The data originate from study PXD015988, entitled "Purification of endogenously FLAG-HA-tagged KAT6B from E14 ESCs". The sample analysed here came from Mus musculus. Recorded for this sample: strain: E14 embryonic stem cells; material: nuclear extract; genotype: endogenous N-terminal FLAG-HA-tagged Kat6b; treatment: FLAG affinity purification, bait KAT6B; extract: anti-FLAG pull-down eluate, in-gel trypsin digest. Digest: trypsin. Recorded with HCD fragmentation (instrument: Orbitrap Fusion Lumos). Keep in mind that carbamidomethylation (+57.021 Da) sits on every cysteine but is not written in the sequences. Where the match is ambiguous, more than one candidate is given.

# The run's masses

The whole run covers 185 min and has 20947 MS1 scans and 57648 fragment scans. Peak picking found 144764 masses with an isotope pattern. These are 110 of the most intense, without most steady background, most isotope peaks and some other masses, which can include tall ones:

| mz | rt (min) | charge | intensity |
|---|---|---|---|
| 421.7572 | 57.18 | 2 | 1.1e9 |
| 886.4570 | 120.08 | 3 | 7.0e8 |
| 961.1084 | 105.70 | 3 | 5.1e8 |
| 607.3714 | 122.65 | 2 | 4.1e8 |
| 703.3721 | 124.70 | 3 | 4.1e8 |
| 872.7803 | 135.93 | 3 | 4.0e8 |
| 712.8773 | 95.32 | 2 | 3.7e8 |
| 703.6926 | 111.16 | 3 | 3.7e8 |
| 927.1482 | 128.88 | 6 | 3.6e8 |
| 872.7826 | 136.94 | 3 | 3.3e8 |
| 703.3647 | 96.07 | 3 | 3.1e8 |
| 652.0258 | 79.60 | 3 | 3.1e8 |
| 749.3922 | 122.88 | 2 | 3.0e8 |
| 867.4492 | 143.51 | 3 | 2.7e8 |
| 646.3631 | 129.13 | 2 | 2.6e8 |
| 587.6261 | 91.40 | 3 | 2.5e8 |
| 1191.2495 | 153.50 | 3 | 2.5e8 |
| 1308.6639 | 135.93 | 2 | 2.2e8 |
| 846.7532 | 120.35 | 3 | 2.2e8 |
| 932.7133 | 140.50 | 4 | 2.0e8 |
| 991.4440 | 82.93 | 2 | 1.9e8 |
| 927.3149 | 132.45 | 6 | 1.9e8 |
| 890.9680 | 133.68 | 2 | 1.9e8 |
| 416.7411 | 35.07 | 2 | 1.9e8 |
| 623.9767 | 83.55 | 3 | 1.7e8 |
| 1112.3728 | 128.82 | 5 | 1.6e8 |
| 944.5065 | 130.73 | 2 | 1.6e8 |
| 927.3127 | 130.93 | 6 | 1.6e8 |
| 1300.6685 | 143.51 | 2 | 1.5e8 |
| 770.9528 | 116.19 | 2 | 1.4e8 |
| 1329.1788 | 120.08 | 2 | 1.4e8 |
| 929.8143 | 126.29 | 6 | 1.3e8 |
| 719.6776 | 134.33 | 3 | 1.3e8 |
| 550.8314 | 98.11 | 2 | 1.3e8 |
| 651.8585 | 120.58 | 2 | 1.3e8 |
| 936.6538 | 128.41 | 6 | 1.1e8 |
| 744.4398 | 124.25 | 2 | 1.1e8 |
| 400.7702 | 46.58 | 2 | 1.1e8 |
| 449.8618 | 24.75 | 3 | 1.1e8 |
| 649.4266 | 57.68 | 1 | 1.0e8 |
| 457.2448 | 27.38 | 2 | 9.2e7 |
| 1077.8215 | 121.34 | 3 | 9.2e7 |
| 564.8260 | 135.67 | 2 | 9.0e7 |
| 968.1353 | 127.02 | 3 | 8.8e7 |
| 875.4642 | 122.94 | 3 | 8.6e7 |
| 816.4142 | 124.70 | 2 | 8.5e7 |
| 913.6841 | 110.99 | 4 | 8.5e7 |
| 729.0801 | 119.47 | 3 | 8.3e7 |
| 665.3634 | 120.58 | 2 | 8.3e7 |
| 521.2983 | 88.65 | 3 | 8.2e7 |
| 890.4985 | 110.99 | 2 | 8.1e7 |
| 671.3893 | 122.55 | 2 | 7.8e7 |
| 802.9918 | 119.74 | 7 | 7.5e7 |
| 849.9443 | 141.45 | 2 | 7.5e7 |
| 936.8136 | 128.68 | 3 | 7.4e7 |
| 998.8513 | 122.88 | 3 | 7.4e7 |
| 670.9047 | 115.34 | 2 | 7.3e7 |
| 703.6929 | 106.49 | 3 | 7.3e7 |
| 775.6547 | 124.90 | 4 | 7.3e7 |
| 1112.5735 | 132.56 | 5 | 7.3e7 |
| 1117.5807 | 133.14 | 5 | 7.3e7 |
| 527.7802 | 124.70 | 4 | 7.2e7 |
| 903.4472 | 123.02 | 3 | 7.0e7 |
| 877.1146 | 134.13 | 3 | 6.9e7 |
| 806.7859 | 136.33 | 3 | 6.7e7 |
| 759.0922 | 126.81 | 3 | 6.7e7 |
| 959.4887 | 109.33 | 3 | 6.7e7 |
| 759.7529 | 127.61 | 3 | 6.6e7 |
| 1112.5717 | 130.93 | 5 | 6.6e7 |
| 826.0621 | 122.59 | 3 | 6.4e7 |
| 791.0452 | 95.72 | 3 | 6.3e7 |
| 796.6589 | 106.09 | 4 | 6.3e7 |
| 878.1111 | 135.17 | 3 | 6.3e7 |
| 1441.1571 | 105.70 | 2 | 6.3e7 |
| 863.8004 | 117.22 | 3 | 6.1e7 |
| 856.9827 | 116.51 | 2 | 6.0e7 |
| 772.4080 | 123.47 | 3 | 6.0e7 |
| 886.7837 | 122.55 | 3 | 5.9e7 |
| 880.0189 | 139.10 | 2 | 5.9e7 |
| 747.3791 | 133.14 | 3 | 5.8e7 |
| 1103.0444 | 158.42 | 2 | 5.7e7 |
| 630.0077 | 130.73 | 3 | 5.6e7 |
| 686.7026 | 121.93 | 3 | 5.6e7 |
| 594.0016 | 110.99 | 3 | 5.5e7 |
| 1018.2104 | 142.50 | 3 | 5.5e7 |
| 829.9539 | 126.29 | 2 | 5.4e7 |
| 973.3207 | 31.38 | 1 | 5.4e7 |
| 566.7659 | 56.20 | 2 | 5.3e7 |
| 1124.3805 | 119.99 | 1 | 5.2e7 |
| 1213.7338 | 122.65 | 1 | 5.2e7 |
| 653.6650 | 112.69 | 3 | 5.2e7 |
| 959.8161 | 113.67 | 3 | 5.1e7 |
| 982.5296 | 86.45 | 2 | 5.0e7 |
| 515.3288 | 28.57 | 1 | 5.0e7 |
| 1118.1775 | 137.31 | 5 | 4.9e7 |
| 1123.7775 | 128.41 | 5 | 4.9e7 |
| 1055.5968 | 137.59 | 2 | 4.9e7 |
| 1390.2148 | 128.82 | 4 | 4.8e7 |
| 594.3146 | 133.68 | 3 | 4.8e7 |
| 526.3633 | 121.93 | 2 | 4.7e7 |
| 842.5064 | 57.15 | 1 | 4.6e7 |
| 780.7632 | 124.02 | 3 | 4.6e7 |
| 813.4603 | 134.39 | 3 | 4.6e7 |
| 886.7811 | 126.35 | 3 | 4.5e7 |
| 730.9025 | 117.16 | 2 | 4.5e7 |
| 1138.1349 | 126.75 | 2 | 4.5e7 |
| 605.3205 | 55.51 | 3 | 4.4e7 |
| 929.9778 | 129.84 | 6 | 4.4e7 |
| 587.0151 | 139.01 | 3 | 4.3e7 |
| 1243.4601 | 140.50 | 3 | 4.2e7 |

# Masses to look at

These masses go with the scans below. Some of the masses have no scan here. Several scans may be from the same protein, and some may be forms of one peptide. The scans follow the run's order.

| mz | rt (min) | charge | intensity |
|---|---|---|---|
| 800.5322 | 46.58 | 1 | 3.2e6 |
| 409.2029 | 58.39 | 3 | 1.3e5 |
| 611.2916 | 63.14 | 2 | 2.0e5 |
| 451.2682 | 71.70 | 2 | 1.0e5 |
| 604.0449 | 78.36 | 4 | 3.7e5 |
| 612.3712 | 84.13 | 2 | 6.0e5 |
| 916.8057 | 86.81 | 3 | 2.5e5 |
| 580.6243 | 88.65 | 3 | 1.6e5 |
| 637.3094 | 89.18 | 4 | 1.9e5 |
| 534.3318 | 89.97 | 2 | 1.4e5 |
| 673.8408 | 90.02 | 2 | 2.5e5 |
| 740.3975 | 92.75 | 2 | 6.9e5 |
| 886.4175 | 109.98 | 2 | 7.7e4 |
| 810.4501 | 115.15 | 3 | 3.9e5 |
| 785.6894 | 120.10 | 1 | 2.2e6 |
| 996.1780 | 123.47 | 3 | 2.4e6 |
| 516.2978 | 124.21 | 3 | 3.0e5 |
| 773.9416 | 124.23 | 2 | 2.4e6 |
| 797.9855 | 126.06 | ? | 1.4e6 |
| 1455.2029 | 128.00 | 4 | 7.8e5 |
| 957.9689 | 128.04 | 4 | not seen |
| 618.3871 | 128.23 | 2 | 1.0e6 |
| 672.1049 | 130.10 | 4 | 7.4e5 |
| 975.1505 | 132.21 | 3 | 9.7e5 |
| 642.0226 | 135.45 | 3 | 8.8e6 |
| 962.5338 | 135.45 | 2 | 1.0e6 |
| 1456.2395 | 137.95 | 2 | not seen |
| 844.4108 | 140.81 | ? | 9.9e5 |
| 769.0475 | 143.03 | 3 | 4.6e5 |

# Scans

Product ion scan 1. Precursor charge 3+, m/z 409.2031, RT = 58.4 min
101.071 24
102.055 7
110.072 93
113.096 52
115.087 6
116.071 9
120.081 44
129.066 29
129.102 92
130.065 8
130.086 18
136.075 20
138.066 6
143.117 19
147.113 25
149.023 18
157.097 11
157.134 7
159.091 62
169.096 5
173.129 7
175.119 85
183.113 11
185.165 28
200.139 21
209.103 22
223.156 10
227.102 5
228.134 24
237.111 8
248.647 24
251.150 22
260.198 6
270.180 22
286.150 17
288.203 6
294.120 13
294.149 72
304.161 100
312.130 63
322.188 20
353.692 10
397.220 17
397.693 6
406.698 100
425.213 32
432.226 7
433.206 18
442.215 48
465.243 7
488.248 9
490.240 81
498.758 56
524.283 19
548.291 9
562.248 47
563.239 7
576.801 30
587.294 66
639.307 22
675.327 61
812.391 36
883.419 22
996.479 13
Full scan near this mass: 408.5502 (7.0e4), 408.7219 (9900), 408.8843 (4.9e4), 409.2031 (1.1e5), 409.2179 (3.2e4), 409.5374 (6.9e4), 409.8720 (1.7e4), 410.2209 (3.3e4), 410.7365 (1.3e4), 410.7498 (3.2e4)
Proposed peptide: SSHIVDPWER
Estimated confidence: almost certain
Other candidates: n/a
Source protein: Integrator complex subunit 10 (Ints10, Q8K2A7)
Fragment assignments: [(102.055, "immonium E"), (110.072, "immonium H"), (159.091, "immonium W"), (175.119, "y1"), (237.111, "y3-NH3++"), (286.150, "y2-H2O"), (294.120, "b3-H2O"), (294.149, "y4++"), (304.161, "y2"), (312.130, "b3"), (397.220, "a4"), (425.213, "b4"), (465.243, "int HIVD"), (490.240, "y3"), (524.283, "b5"), (587.294, "y4"), (639.307, "b6")]
Looks chimeric with: AGVLAHLEEER (3+, m/z 408.55): b2 129.066, b3 228.134, y3 433.206, y4 562.248, y5 675.327, y6 812.391, y7 883.419

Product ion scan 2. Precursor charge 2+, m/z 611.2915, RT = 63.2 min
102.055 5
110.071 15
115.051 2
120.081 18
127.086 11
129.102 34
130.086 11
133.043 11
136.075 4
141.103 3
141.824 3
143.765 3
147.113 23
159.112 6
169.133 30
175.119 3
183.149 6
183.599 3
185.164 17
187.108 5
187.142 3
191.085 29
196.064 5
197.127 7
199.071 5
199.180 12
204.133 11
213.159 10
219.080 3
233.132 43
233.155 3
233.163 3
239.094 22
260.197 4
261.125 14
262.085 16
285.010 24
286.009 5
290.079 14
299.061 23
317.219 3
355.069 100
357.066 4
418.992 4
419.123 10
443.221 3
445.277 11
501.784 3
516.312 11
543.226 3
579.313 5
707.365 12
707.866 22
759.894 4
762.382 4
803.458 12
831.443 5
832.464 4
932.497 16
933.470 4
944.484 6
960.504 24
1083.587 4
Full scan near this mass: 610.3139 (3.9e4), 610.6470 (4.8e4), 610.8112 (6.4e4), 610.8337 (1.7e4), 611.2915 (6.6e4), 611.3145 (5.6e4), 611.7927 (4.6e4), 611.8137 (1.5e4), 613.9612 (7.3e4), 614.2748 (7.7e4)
Proposed peptide: CEESSLAGALGK
Estimated confidence: almost certain
Other candidates: n/a
Source protein: Nucleolar protein 11 (Nol11, Q8BJW5)
Fragment assignments: [(102.055, "immonium E"), (129.102, "y1-H2O"), (130.086, "y1-NH3"), (133.043, "a1"), (147.113, "y1"), (187.108, "y2-NH3"), (204.133, "y2"), (262.085, "a2"), (290.079, "b2"), (317.219, "y3"), (419.123, "b3"), (445.277, "y5"), (516.312, "y6"), (803.458, "y9"), (932.497, "y10")]

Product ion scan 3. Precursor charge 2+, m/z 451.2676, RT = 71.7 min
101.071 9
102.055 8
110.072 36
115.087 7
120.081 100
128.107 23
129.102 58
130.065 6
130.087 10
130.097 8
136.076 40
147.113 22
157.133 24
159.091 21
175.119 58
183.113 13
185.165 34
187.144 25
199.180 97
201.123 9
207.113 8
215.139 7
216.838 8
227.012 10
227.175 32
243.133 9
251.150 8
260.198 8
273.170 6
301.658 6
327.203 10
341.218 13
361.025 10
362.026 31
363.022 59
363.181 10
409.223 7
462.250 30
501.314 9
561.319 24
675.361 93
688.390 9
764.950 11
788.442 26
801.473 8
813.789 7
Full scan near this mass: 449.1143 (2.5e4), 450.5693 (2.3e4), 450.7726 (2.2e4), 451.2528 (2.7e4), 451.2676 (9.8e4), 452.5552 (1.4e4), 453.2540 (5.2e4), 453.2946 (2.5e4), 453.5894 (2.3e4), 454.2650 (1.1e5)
Proposed peptide: ILNVVGMR
Estimated confidence: almost certain
Other candidates: n/a
Source protein: Integrator complex subunit 10 (Ints10, Q8K2A7)
Fragment assignments: [(175.119, "y1"), (199.180, "a2"), (227.175, "b2"), (327.203, "int LNV"), (341.218, "b3"), (363.181, "y3"), (462.250, "y4"), (561.319, "y5"), (675.361, "y6"), (788.442, "y7")]

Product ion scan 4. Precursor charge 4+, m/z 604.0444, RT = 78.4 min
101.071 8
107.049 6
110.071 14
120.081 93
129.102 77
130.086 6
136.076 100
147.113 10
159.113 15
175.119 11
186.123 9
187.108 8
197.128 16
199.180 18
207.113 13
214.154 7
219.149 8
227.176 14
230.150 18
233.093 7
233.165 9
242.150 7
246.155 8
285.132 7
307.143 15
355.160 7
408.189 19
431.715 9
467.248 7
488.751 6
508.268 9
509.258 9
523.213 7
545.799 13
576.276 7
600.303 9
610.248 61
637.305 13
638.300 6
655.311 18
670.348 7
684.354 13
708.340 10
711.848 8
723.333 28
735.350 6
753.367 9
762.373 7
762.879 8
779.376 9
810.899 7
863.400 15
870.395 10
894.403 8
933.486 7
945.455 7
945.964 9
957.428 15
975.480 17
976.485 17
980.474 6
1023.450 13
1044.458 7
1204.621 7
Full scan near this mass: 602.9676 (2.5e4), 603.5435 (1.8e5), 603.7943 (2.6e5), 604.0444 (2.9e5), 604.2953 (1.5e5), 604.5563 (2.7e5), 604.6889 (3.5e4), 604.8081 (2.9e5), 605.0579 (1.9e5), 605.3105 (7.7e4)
Proposed peptide: TKPLHLVEGDNYSSFISDTCK isolated at M+2
Estimated confidence: almost certain
Other candidates: n/a
Source protein: Nucleus accumbens-associated protein 1 (Nacc1, Q7TSZ8)
Fragment assignments: [(110.071, "immonium H"), (120.081, "immonium F"), (129.102, "y1-H2O"), (130.086, "y1-NH3"), (136.076, "immonium Y"), (147.113, "y1"), (230.150, "b2"), (307.143, "y2"), (408.189, "y3"), (523.213, "y4"), (545.799, "b10++"), (610.248, "y5"), (684.354, "b12++"), (723.333, "y6"), (762.373, "b14-H2O++"), (762.879, "b14-NH3++"), (870.395, "y7"), (957.428, "y8"), (1044.458, "y9"), (1204.621, "b11")]

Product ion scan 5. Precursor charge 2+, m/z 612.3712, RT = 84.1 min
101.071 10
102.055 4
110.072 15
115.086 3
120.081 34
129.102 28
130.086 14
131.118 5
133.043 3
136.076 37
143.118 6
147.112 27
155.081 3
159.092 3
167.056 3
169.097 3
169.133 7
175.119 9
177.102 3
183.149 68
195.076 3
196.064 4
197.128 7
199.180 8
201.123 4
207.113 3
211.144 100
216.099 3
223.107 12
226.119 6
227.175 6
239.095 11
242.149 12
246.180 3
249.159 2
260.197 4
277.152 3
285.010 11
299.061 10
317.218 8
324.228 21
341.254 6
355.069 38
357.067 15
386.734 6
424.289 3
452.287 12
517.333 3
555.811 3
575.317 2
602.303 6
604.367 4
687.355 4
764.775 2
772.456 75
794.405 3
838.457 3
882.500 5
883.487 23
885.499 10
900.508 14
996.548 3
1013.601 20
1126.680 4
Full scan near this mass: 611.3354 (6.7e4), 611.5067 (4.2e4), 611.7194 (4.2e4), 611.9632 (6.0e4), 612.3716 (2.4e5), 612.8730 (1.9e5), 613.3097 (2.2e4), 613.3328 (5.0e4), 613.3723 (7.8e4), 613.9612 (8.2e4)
Proposed peptide: PLIQPASSLGLK
Estimated confidence: highly likely
Other candidates: n/a
Fragment assignments: [(101.071, "immonium Q"), (129.102, "y1-H2O"), (130.086, "y1-NH3"), (147.112, "y1"), (169.097, "int PA"), (183.149, "a2"), (199.180, "int LI-CO"), (201.123, "int SL"), (211.144, "b2"), (226.119, "int QP"), (227.175, "int LI"), (242.149, "int IQ"), (260.197, "y2"), (317.218, "y3"), (324.228, "b3"), (386.734, "y8++"), (424.289, "a4"), (452.287, "b4"), (517.333, "y5"), (604.367, "y6"), (772.456, "y8"), (882.500, "y9-H2O"), (883.487, "y9-NH3"), (900.508, "y9"), (1013.601, "y10"), (1126.680, "y11")]

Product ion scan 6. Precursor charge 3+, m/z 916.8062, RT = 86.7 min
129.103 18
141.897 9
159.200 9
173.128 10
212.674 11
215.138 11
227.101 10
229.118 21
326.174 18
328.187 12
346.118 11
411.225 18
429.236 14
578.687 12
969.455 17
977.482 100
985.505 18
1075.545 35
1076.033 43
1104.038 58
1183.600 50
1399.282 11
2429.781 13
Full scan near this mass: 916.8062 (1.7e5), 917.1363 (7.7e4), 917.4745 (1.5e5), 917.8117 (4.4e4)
Proposed peptide: LDVTLGPVPEVSETQPTPQNQDQKK
Estimated confidence: highly likely
Other candidates: n/a
Source protein: Probable rRNA-processing protein EBP2 (Ebna1bp2, Q9D903)
Fragment assignments: [(129.103, "y1-H2O"), (215.138, "int TL"), (227.101, "int PE"), (229.118, "b2"), (328.187, "b3"), (411.225, "b4-H2O"), (429.236, "b4"), (977.482, "y17++"), (985.505, "y8"), (1075.545, "y19++"), (1104.038, "y20++"), (1183.600, "y10")]

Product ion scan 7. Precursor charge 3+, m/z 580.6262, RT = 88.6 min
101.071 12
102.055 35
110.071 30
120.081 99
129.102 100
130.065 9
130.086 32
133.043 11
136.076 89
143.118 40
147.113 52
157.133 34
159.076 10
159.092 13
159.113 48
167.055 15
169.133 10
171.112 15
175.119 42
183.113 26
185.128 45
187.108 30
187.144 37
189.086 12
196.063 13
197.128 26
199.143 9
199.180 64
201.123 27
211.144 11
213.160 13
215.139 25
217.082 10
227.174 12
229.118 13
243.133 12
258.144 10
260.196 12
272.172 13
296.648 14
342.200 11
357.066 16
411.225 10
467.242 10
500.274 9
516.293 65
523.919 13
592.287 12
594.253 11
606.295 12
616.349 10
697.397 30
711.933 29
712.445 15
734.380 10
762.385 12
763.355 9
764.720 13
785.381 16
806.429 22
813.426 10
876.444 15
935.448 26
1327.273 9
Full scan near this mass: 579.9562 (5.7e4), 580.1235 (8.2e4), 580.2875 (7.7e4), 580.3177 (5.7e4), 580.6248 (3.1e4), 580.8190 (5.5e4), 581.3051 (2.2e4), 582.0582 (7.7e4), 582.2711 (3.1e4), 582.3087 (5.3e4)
Proposed peptide: no peptide assigned

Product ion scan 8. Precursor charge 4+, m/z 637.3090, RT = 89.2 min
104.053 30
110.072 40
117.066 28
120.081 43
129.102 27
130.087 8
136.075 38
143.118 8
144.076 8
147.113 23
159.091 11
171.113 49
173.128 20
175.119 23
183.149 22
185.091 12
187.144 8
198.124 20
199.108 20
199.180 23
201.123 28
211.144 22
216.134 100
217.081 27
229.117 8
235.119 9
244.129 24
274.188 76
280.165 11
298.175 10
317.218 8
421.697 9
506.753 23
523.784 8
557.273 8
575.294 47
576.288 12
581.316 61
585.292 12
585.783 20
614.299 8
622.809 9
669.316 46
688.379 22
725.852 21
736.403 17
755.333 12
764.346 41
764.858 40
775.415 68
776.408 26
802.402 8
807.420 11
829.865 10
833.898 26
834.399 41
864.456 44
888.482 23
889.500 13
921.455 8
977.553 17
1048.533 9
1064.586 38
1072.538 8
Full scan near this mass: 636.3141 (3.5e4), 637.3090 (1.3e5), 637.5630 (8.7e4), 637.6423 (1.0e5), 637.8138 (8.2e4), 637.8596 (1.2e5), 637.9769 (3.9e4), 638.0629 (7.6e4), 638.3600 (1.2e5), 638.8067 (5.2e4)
Proposed peptide: HPDQQHVVATGGQDGMLSIWDVR
Estimated confidence: almost certain
Other candidates: n/a
Source protein: Nucleoporin Nup43 (Nup43, P59235)
Fragment assignments: [(104.053, "immonium M"), (110.072, "immonium H"), (159.091, "immonium W"), (175.119, "y1"), (235.119, "b2"), (274.188, "y2"), (421.697, "b7++"), (506.753, "b9++"), (557.273, "b10++"), (575.294, "y4"), (585.783, "b11++"), (614.299, "b12++"), (669.316, "b13-H2O++"), (688.379, "y5"), (755.333, "b15-H2O++"), (764.346, "b15++"), (775.415, "y6"), (829.865, "b16++"), (888.482, "y7")]
Looks chimeric with: LPSLGAGFSQGLK (2+, m/z 637.86): y1 147.113, b2 211.144, b3 298.175, y3 317.218, y7 736.403, y9 864.456

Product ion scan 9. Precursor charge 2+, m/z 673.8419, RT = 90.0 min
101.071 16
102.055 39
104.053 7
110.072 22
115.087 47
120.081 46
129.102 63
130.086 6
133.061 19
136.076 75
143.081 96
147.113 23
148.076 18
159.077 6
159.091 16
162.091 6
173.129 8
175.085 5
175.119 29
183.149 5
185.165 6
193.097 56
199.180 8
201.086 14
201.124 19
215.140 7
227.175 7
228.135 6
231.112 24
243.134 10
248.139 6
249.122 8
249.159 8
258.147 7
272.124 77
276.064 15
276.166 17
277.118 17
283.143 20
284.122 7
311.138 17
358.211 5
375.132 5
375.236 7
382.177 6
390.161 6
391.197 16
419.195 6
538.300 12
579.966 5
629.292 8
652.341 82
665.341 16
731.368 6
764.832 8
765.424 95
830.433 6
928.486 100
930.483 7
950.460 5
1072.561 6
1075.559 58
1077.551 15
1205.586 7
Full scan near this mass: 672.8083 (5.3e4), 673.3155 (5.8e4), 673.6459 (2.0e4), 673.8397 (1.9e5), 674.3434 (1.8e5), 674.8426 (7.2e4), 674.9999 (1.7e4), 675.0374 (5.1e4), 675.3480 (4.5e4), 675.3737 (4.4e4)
Proposed peptide: AAEFYINYVTR
Estimated confidence: almost certain
Other candidates: n/a
Source protein: Integrator complex subunit 10 (Ints10, Q8K2A7)
Fragment assignments: [(102.055, "immonium E"), (115.087, "a2"), (120.081, "immonium F"), (136.076, "immonium Y"), (143.081, "b2"), (173.129, "int VT-CO"), (175.119, "y1"), (201.086, "int AE"), (201.124, "int VT"), (228.135, "int IN"), (249.122, "int EF-CO"), (272.124, "b3"), (276.166, "y2"), (277.118, "int EF"), (283.143, "int FY-CO"), (311.138, "int FY"), (358.211, "y3-NH3"), (375.236, "y3"), (391.197, "a4"), (419.195, "b4"), (538.300, "y4"), (652.341, "y5"), (765.424, "y6"), (928.486, "y7"), (1075.559, "y8")]

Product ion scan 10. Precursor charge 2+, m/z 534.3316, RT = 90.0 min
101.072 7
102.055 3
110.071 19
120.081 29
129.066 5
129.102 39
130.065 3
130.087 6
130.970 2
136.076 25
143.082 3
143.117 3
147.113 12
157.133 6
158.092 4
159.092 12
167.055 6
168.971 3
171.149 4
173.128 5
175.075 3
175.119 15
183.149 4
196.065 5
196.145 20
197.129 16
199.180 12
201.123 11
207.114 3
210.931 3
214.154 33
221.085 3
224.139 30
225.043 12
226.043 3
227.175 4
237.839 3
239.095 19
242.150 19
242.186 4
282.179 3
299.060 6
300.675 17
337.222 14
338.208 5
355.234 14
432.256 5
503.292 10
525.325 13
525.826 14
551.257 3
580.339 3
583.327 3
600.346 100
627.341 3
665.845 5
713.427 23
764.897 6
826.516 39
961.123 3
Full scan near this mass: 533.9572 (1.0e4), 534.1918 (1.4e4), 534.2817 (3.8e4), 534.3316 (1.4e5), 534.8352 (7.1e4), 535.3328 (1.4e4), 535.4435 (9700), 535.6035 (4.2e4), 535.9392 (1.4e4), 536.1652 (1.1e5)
Proposed peptide: QLILPALGSR
Estimated confidence: almost certain
Other candidates: n/a
Source protein: Pseudouridylate synthase RPUSD4, mitochondrial (Rpusd4, Q9CWX4)
Fragment assignments: [(101.072, "a1"), (158.092, "y1-NH3"), (175.119, "y1"), (199.180, "int LI-CO"), (214.154, "a2"), (224.139, "b2-H2O"), (227.175, "int LI"), (242.150, "b2"), (282.179, "int LPA"), (300.675, "y6++"), (337.222, "b3-H2O"), (338.208, "b3-NH3"), (355.234, "b3"), (432.256, "y4"), (503.292, "y5"), (525.325, "parent-H2O++"), (525.826, "parent-NH3++"), (583.327, "y6-NH3"), (600.346, "y6"), (713.427, "y7"), (826.516, "y8")]

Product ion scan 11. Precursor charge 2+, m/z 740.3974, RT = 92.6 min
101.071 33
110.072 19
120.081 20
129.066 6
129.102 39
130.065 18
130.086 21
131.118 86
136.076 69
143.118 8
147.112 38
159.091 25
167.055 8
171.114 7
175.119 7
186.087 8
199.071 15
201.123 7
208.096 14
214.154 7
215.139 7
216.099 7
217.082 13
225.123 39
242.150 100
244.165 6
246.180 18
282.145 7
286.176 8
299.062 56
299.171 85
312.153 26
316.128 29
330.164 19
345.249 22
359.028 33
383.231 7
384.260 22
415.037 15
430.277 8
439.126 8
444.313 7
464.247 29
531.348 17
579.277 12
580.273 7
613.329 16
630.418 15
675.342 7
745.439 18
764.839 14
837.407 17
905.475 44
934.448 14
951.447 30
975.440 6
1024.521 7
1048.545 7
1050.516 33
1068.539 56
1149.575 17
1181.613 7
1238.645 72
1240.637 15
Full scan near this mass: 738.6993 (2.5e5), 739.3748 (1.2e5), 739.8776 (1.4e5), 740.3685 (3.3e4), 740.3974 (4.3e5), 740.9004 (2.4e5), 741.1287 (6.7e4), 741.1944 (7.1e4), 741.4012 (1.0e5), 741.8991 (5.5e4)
Proposed peptide: LQGLYCDVSVVVK
Estimated confidence: almost certain
Other candidates: n/a
Source protein: Nucleus accumbens-associated protein 1 (Nacc1, Q7TSZ8)
Fragment assignments: [(101.071, "immonium Q"), (129.102, "y1-H2O"), (130.086, "y1-NH3"), (136.076, "immonium Y"), (143.118, "int GL-CO"), (147.112, "y1"), (171.114, "int GL"), (186.087, "int QG"), (214.154, "a2"), (225.123, "b2-NH3"), (242.150, "b2"), (246.180, "y2"), (282.145, "b3-NH3"), (286.176, "int VSV"), (299.171, "b3"), (345.249, "y3"), (439.126, "int YCD"), (444.313, "y4"), (531.348, "y5"), (630.418, "y6"), (675.342, "y12-NH3++"), (745.439, "y7"), (905.475, "y8"), (1050.516, "y9-H2O"), (1068.539, "y9"), (1181.613, "y10"), (1238.645, "y11")]

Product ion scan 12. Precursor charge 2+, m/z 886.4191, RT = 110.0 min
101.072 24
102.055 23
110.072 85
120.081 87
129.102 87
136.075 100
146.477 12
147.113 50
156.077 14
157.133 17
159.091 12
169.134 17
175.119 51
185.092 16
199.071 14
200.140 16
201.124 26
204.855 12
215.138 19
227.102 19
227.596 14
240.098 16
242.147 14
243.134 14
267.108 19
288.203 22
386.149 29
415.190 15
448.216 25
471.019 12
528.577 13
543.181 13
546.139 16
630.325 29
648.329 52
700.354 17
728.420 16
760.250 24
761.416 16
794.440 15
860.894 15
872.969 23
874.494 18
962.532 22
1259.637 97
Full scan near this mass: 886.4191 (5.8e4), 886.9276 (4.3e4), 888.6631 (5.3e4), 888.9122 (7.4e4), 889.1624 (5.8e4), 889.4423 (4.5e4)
Proposed peptide: [Gln->pyro-Glu]-QQGSEPCQILSLTGDR
Estimated confidence: highly likely
Other candidates: n/a
Source protein: Nucleoporin Nup43 (Nup43, P59235)
Fragment assignments: [(101.072, "immonium Q"), (102.055, "immonium E"), (175.119, "y1"), (240.098, "b2"), (386.149, "int PCQ"), (448.216, "y4"), (630.325, "y11++"), (648.329, "y6"), (761.416, "y7"), (874.494, "y8"), (1259.637, "y11")]

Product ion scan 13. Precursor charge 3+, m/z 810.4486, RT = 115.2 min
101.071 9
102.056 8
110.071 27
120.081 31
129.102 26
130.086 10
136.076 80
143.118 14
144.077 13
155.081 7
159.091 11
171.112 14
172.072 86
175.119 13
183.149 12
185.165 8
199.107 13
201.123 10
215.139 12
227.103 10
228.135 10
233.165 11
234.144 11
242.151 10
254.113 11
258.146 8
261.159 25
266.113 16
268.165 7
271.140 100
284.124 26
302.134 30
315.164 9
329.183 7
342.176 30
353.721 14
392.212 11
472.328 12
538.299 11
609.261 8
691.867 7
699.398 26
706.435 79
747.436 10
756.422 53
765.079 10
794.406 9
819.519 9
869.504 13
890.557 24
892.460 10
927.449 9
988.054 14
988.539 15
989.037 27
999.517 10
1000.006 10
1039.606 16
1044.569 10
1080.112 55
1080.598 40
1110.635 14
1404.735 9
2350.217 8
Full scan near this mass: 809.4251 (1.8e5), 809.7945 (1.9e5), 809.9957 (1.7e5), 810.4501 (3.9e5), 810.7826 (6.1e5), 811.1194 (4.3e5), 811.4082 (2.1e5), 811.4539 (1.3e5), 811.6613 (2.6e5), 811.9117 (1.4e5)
Proposed peptide: NGVALTILDQDHIAVLGPPLSASK
Estimated confidence: highly likely
Other candidates: n/a
Source protein: Nucleolar protein 11 (Nol11, Q8BJW5)
Fragment assignments: [(101.071, "immonium Q"), (110.071, "immonium H"), (129.102, "y1-H2O"), (130.086, "y1-NH3"), (144.077, "a2"), (172.072, "b2"), (228.135, "int GVA"), (234.144, "y2"), (254.113, "b3-NH3"), (268.165, "int LGP"), (271.140, "b3"), (342.176, "b4"), (392.212, "y4"), (538.299, "b6-H2O"), (699.398, "y7"), (756.422, "y8"), (869.504, "y9"), (988.054, "y19++"), (1039.606, "y11"), (1044.569, "y20++"), (1080.112, "y21++")]

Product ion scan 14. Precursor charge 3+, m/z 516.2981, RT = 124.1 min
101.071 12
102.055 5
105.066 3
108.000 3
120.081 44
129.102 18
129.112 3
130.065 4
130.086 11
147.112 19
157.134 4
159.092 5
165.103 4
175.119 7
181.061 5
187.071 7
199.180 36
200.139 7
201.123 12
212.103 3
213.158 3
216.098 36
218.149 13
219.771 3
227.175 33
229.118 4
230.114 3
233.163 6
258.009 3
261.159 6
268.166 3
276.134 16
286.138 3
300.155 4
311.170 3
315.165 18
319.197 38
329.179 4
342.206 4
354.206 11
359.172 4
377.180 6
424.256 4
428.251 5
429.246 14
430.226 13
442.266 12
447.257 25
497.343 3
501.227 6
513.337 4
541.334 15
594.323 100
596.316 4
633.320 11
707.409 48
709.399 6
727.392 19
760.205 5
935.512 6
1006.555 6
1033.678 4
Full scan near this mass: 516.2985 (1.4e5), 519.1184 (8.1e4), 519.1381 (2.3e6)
Proposed peptide: LLSQVADILFQTAK
Estimated confidence: almost certain
Other candidates: n/a
Source protein: Uridine 5'-monophosphate synthase (Umps, P13439)
Fragment assignments: [(101.071, "immonium Q"), (120.081, "immonium F"), (129.102, "y1-H2O"), (130.086, "y1-NH3"), (147.112, "y1"), (187.071, "int AD"), (199.180, "a2"), (200.139, "y2-H2O"), (201.123, "y2-NH3"), (212.103, "int QT-H2O"), (216.098, "int SQ"), (218.149, "y2"), (227.175, "b2"), (229.118, "int DI"), (230.114, "int QT"), (233.163, "int LF-CO"), (261.159, "int LF"), (276.134, "int FQ"), (286.138, "int VAD"), (300.155, "int ADI"), (311.170, "int LSQ-H2O"), (315.165, "int SQV"), (319.197, "y3"), (329.179, "int LSQ"), (354.206, "y6++"), (359.172, "int FQT-H2O"), (377.180, "int FQT"), (424.256, "b4-H2O"), (428.251, "int LSQV"), (429.246, "y4-H2O"), (430.226, "y4-NH3"), (442.266, "b4"), (447.257, "y4"), (513.337, "a5"), (541.334, "b5"), (594.323, "y5"), (707.409, "y6"), (727.392, "b7"), (935.512, "y8"), (1006.555, "y9")]

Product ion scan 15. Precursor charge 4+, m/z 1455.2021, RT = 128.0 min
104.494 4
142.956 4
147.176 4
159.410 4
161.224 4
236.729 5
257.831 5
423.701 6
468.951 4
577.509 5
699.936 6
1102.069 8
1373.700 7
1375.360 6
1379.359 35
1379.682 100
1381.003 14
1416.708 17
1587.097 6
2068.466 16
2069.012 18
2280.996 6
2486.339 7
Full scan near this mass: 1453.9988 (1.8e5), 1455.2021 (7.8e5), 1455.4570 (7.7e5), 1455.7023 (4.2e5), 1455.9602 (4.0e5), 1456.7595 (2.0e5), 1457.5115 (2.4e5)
Proposed peptide: no reliable match

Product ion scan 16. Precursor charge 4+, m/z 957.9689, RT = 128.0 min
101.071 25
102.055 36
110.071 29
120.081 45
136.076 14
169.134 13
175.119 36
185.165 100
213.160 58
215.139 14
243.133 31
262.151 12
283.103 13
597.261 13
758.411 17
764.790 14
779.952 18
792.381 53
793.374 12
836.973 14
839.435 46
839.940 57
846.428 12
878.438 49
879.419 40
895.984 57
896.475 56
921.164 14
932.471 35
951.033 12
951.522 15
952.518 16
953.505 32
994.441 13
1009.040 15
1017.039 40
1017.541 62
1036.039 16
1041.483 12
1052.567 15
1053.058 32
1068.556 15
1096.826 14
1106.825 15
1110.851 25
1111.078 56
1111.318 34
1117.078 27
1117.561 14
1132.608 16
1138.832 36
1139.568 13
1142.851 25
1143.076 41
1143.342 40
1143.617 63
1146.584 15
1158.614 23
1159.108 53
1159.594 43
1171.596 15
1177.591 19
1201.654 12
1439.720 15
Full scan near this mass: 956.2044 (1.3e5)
Proposed peptide: RFPETVVQHGVGLGEALLEAETIEEQDSPVNCFR isolated at M+2
Estimated confidence: about even
Other candidates: RFPETVVQHGVGLGEALLEAETIEEQ[Deamidated]DSPVNCFR isolated at M+1 - less likely
The extra dalton could be deamidation or an isotope peak.
Source protein: Integrator complex subunit 10 (Ints10, Q8K2A7)
Fragment assignments (first sequence): [(101.071, "immonium Q"), (102.055, "immonium E"), (110.071, "immonium H"), (120.081, "immonium F"), (175.119, "y1"), (792.381, "y6"), (839.435, "b16++"), (839.940, "b16++ iso1"), (879.419, "y7"), (895.984, "b17++"), (952.518, "b18++"), (994.441, "y8"), (1017.039, "b19++"), (1017.541, "b19++ iso1"), (1052.567, "b20++"), (1117.078, "b21++"), (1158.614, "b22-H2O++"), (1159.108, "b22-NH3++")]

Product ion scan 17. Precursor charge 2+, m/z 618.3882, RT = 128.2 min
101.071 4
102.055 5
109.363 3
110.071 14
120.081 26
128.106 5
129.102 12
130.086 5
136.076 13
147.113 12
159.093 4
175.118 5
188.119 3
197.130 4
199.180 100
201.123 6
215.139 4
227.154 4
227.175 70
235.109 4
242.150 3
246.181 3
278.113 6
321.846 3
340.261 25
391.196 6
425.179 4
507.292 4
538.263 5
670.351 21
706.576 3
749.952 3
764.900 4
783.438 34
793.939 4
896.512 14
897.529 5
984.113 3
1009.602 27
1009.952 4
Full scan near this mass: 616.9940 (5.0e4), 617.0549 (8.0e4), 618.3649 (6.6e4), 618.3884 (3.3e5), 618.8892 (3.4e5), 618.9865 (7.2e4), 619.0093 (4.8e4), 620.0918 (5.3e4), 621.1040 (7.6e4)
Proposed peptide: LLLILYNFVK
Estimated confidence: almost certain
Other candidates: n/a
Source protein: Nucleolar protein 11 (Nol11, Q8BJW5)
Fragment assignments: [(120.081, "immonium F"), (129.102, "y1-H2O"), (130.086, "y1-NH3"), (136.076, "immonium Y"), (147.113, "y1"), (199.180, "a2"), (227.175, "b2"), (246.181, "y2"), (278.113, "int YN"), (340.261, "b3"), (391.196, "int LYN"), (425.179, "int YNF"), (507.292, "y4"), (538.263, "int LYNF"), (670.351, "y5"), (783.438, "y6"), (1009.602, "y8")]

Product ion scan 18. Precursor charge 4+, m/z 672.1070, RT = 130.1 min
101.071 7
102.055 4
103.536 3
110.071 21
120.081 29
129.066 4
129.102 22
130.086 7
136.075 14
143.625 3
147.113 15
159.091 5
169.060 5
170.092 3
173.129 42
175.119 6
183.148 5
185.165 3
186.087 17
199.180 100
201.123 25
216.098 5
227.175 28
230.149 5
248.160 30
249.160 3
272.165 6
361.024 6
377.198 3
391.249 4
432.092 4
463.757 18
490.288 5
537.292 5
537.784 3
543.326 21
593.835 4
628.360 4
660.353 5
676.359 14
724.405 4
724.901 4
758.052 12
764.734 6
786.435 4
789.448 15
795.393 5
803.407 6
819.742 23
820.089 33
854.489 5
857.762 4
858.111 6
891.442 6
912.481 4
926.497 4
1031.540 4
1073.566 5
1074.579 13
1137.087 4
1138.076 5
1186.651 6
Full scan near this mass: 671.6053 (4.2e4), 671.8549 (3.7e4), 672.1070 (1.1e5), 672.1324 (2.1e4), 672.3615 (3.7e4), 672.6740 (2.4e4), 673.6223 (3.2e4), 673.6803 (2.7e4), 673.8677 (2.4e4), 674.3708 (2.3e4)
Proposed peptide: LLGQSQDNEKELAALFHLWLETK isolated at M+2
Estimated confidence: highly likely
Other candidates: LLGQSQDN[Deamidated]EKELAALFHLWLETK isolated at M+1 - less likely
The extra dalton could be deamidation or an isotope peak.
Source protein: Nuclear factor related to kappa-B-binding protein (Nfrkb, Q6PIJ4)
Fragment assignments (first sequence): [(101.071, "immonium Q"), (102.055, "immonium E"), (110.071, "immonium H"), (120.081, "immonium F"), (129.102, "y1-H2O"), (130.086, "y1-NH3"), (147.113, "y1"), (159.091, "immonium W"), (186.087, "int GQ"), (199.180, "a2"), (216.098, "int QS"), (227.175, "b2"), (230.149, "y2-H2O"), (248.160, "y2"), (377.198, "y3"), (463.757, "y7++"), (490.288, "y4"), (537.292, "y8++"), (593.835, "y9++"), (676.359, "y5"), (758.052, "y19+++"), (789.448, "y6"), (819.742, "y21+++"), (926.497, "y7"), (1073.566, "y8"), (1074.579, "y8 iso1"), (1186.651, "y9")]

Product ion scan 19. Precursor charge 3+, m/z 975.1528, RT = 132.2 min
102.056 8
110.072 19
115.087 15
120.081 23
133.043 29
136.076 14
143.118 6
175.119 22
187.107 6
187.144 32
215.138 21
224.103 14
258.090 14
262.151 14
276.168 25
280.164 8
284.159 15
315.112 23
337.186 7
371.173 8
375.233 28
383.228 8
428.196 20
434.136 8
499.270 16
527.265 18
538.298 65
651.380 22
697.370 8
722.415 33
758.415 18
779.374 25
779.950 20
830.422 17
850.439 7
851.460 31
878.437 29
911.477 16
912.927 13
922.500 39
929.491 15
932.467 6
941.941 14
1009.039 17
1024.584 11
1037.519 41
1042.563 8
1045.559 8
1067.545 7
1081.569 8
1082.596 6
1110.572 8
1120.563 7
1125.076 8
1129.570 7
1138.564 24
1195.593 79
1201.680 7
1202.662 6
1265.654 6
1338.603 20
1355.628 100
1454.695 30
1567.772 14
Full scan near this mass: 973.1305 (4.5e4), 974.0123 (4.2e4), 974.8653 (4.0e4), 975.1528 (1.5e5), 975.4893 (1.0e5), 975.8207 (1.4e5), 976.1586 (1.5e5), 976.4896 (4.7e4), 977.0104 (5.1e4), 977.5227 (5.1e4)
Proposed peptide: TLSVNSLDVLGPCLVCGTDAEAIYVTR
Estimated confidence: almost certain
Other candidates: n/a
Source protein: Nucleoporin Nup43 (Nup43, P59235)
Fragment assignments: [(102.056, "immonium E"), (133.043, "immonium C(cam)"), (136.076, "immonium Y"), (175.119, "y1"), (187.107, "int SV"), (187.144, "a2"), (215.138, "b2"), (258.090, "int PC"), (276.168, "y2"), (284.159, "b3-H2O"), (315.112, "int GPC"), (371.173, "int PCL"), (375.233, "y3"), (383.228, "b4-H2O"), (428.196, "int LGPC"), (434.136, "int CGTD"), (538.298, "y4"), (651.380, "y5"), (722.415, "y6"), (830.422, "b8"), (851.460, "y7"), (911.477, "b9-H2O"), (912.927, "y16++"), (922.500, "y8"), (929.491, "b9"), (1037.519, "y9"), (1042.563, "b10"), (1081.569, "b11-H2O"), (1120.563, "y10-H2O"), (1138.564, "y10"), (1195.593, "y11"), (1338.603, "y12-NH3"), (1355.628, "y12"), (1454.695, "y13"), (1567.772, "y14")]

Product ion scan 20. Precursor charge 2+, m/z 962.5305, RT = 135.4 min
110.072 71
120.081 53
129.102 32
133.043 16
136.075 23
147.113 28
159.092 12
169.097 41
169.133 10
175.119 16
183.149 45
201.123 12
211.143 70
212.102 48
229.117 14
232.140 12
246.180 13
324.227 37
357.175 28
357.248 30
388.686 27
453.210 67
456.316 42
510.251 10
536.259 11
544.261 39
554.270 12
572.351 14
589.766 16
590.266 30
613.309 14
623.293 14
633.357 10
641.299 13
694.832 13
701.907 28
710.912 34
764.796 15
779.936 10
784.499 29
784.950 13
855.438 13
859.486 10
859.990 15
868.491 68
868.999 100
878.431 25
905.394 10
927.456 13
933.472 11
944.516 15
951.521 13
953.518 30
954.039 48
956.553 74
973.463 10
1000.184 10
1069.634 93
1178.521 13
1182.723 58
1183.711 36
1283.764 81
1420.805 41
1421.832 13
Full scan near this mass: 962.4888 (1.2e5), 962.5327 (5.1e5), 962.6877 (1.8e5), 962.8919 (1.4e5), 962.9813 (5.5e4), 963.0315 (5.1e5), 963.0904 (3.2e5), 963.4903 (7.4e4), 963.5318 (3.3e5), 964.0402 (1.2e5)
Proposed peptide: STPAFHTIIGDLVAGLVGR
Estimated confidence: almost certain
Other candidates: n/a
Source protein: Nucleolar protein 11 (Nol11, Q8BJW5)
Fragment assignments: [(110.072, "immonium H"), (120.081, "immonium F"), (169.097, "int PA"), (175.119, "y1"), (201.123, "int DL-CO"), (229.117, "int DL"), (232.140, "y2"), (357.175, "b4"), (554.270, "int PAFHT"), (572.351, "y6"), (613.309, "a6"), (623.293, "b6-H2O"), (641.299, "b6"), (701.907, "y14-H2O++"), (710.912, "y14++"), (784.499, "y8"), (855.438, "b8"), (859.486, "y17-H2O++"), (859.990, "y17-NH3++"), (868.491, "y17++"), (868.999, "y17++ iso1"), (953.518, "parent-H2O++"), (954.039, "parent-NH3++"), (956.553, "y10"), (1069.634, "y11"), (1182.723, "y12"), (1283.764, "y13"), (1420.805, "y14")]

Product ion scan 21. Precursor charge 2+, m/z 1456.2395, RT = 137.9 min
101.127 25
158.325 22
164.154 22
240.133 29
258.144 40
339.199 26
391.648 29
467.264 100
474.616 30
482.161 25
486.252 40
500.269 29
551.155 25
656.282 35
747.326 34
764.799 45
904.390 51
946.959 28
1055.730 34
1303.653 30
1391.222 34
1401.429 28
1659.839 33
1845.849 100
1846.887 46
Proposed peptide: SAVVELPAAVQPQ[Deamidated]SFQQILTFCYTGR
Estimated confidence: less likely
Other candidates: SAVVELPAAVQPQSFQQ[Deamidated]ILTFCYTGR - less likely; SAVVELPAAVQPQSFQ[Deamidated]QILTFCYTGR - less likely
Source protein: Nucleus accumbens-associated protein 1 (Nacc1, Q7TSZ8), if the peptide is right
Fragment assignments (first sequence): [(240.133, "b3-H2O"), (258.144, "b3"), (339.199, "b4-H2O"), (467.264, "int PAAVQ"), (486.252, "b5"), (656.282, "y5"), (904.390, "y7"), (1846.887, "y15")]

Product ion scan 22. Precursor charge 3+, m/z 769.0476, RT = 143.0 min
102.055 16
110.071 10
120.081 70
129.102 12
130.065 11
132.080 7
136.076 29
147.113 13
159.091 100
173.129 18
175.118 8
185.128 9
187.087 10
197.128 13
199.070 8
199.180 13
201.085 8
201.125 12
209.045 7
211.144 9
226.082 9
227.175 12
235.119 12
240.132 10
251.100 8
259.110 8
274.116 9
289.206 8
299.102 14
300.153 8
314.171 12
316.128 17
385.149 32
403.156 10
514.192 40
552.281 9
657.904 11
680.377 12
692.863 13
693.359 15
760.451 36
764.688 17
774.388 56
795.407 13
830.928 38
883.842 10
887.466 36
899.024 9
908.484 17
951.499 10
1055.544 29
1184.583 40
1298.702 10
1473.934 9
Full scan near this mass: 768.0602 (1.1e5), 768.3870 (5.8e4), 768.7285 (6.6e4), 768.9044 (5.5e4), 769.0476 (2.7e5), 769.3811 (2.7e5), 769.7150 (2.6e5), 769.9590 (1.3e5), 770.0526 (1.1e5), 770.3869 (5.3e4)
Proposed peptide: ESWELLYSLEFLDKEFTR
Estimated confidence: almost certain
Other candidates: n/a
Source protein: Integrator complex subunit 10 (Ints10, Q8K2A7)
Fragment assignments: [(102.055, "a1"), (120.081, "immonium F"), (136.076, "immonium Y"), (159.091, "immonium W"), (173.129, "int SL-CO"), (175.118, "y1"), (199.070, "b2-H2O"), (199.180, "int LL-CO"), (201.125, "int SL"), (227.175, "int LL"), (251.100, "int YS"), (274.116, "int SW"), (316.128, "int WE"), (385.149, "b3-H2O"), (403.156, "b3"), (514.192, "b4-H2O"), (552.281, "y4"), (680.377, "y5"), (692.863, "y11++"), (693.359, "y11++ iso1"), (774.388, "y12++"), (795.407, "y6"), (830.928, "y13++"), (887.466, "y14++"), (908.484, "y7"), (1055.544, "y8"), (1184.583, "y9")]

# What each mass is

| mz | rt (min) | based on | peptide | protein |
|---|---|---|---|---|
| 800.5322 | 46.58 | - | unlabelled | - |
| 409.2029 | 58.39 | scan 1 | SSHIVDPWER | Ints10 |
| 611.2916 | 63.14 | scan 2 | CEESSLAGALGK | Nol11 |
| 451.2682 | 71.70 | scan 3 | ILNVVGMR | Ints10 |
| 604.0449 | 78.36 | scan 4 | TKPLHLVEGDNYSSFISDTCK isolated at M+2 | Nacc1 |
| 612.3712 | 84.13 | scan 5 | PLIQPASSLGLK | - |
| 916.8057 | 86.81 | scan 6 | LDVTLGPVPEVSETQPTPQNQDQKK | Ebna1bp2 |
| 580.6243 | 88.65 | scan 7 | unlabelled | - |
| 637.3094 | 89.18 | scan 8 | HPDQQHVVATGGQDGMLSIWDVR | Nup43 |
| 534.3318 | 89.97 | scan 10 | QLILPALGSR | Rpusd4 |
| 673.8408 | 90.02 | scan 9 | AAEFYINYVTR | Ints10 |
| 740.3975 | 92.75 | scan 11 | LQGLYCDVSVVVK | Nacc1 |
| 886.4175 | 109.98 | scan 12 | [Gln->pyro-Glu]-QQGSEPCQILSLTGDR | Nup43 |
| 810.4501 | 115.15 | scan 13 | NGVALTILDQDHIAVLGPPLSASK | Nol11 |
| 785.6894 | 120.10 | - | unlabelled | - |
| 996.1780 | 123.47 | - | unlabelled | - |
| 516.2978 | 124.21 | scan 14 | LLSQVADILFQTAK | Umps |
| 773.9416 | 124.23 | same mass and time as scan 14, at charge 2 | LLSQVADILFQTAK | Umps |
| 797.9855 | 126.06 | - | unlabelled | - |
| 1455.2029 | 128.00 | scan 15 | unlabelled | - |
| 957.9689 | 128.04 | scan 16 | RFPETVVQHGVGLGEALLEAETIEEQDSPVNCFR isolated at M+2 (uncertain) | Ints10 |
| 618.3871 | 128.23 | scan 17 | LLLILYNFVK | Nol11 |
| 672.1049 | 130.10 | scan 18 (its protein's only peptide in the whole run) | LLGQSQDNEKELAALFHLWLETK isolated at M+2 | Nfrkb (rests on one peptide) |
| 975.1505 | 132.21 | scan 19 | TLSVNSLDVLGPCLVCGTDAEAIYVTR | Nup43 |
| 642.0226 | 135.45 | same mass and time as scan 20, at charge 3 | STPAFHTIIGDLVAGLVGR | Nol11 |
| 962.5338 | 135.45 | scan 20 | STPAFHTIIGDLVAGLVGR | Nol11 |
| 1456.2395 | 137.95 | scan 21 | SAVVELPAAVQPQ[Deamidated]SFQQILTFCYTGR (only a guess) | Nacc1, if the peptide is right |
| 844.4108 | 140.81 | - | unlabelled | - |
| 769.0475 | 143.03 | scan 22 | ESWELLYSLEFLDKEFTR | Ints10 |

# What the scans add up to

- Scans 1, 3, 9, 16 and 22: 5 peptides of Integrator complex subunit 10 (Ints10, Q8K2A7). These scans cover residues 138-171, 202-212, 249-258, 262-269 and 418-435 of its 710 residues.
- Scans 2, 13, 17 and 20: 4 peptides of Nucleolar protein 11 (Nol11, Q8BJW5). These scans cover residues 261-284, 333-344, 423-441 and 674-683 of its 723 residues.
- Scans 4 and 11: 2 peptides of Nucleus accumbens-associated protein 1 (Nacc1, Q7TSZ8). These scans cover residues 25-37 and 465-485 of its 514 residues. Scan 21 may belong here too.
- Scans 8, 12 and 19: 3 peptides of Nucleoporin Nup43 (Nup43, P59235). These scans cover residues 202-217, 226-248 and 350-376 of its 380 residues.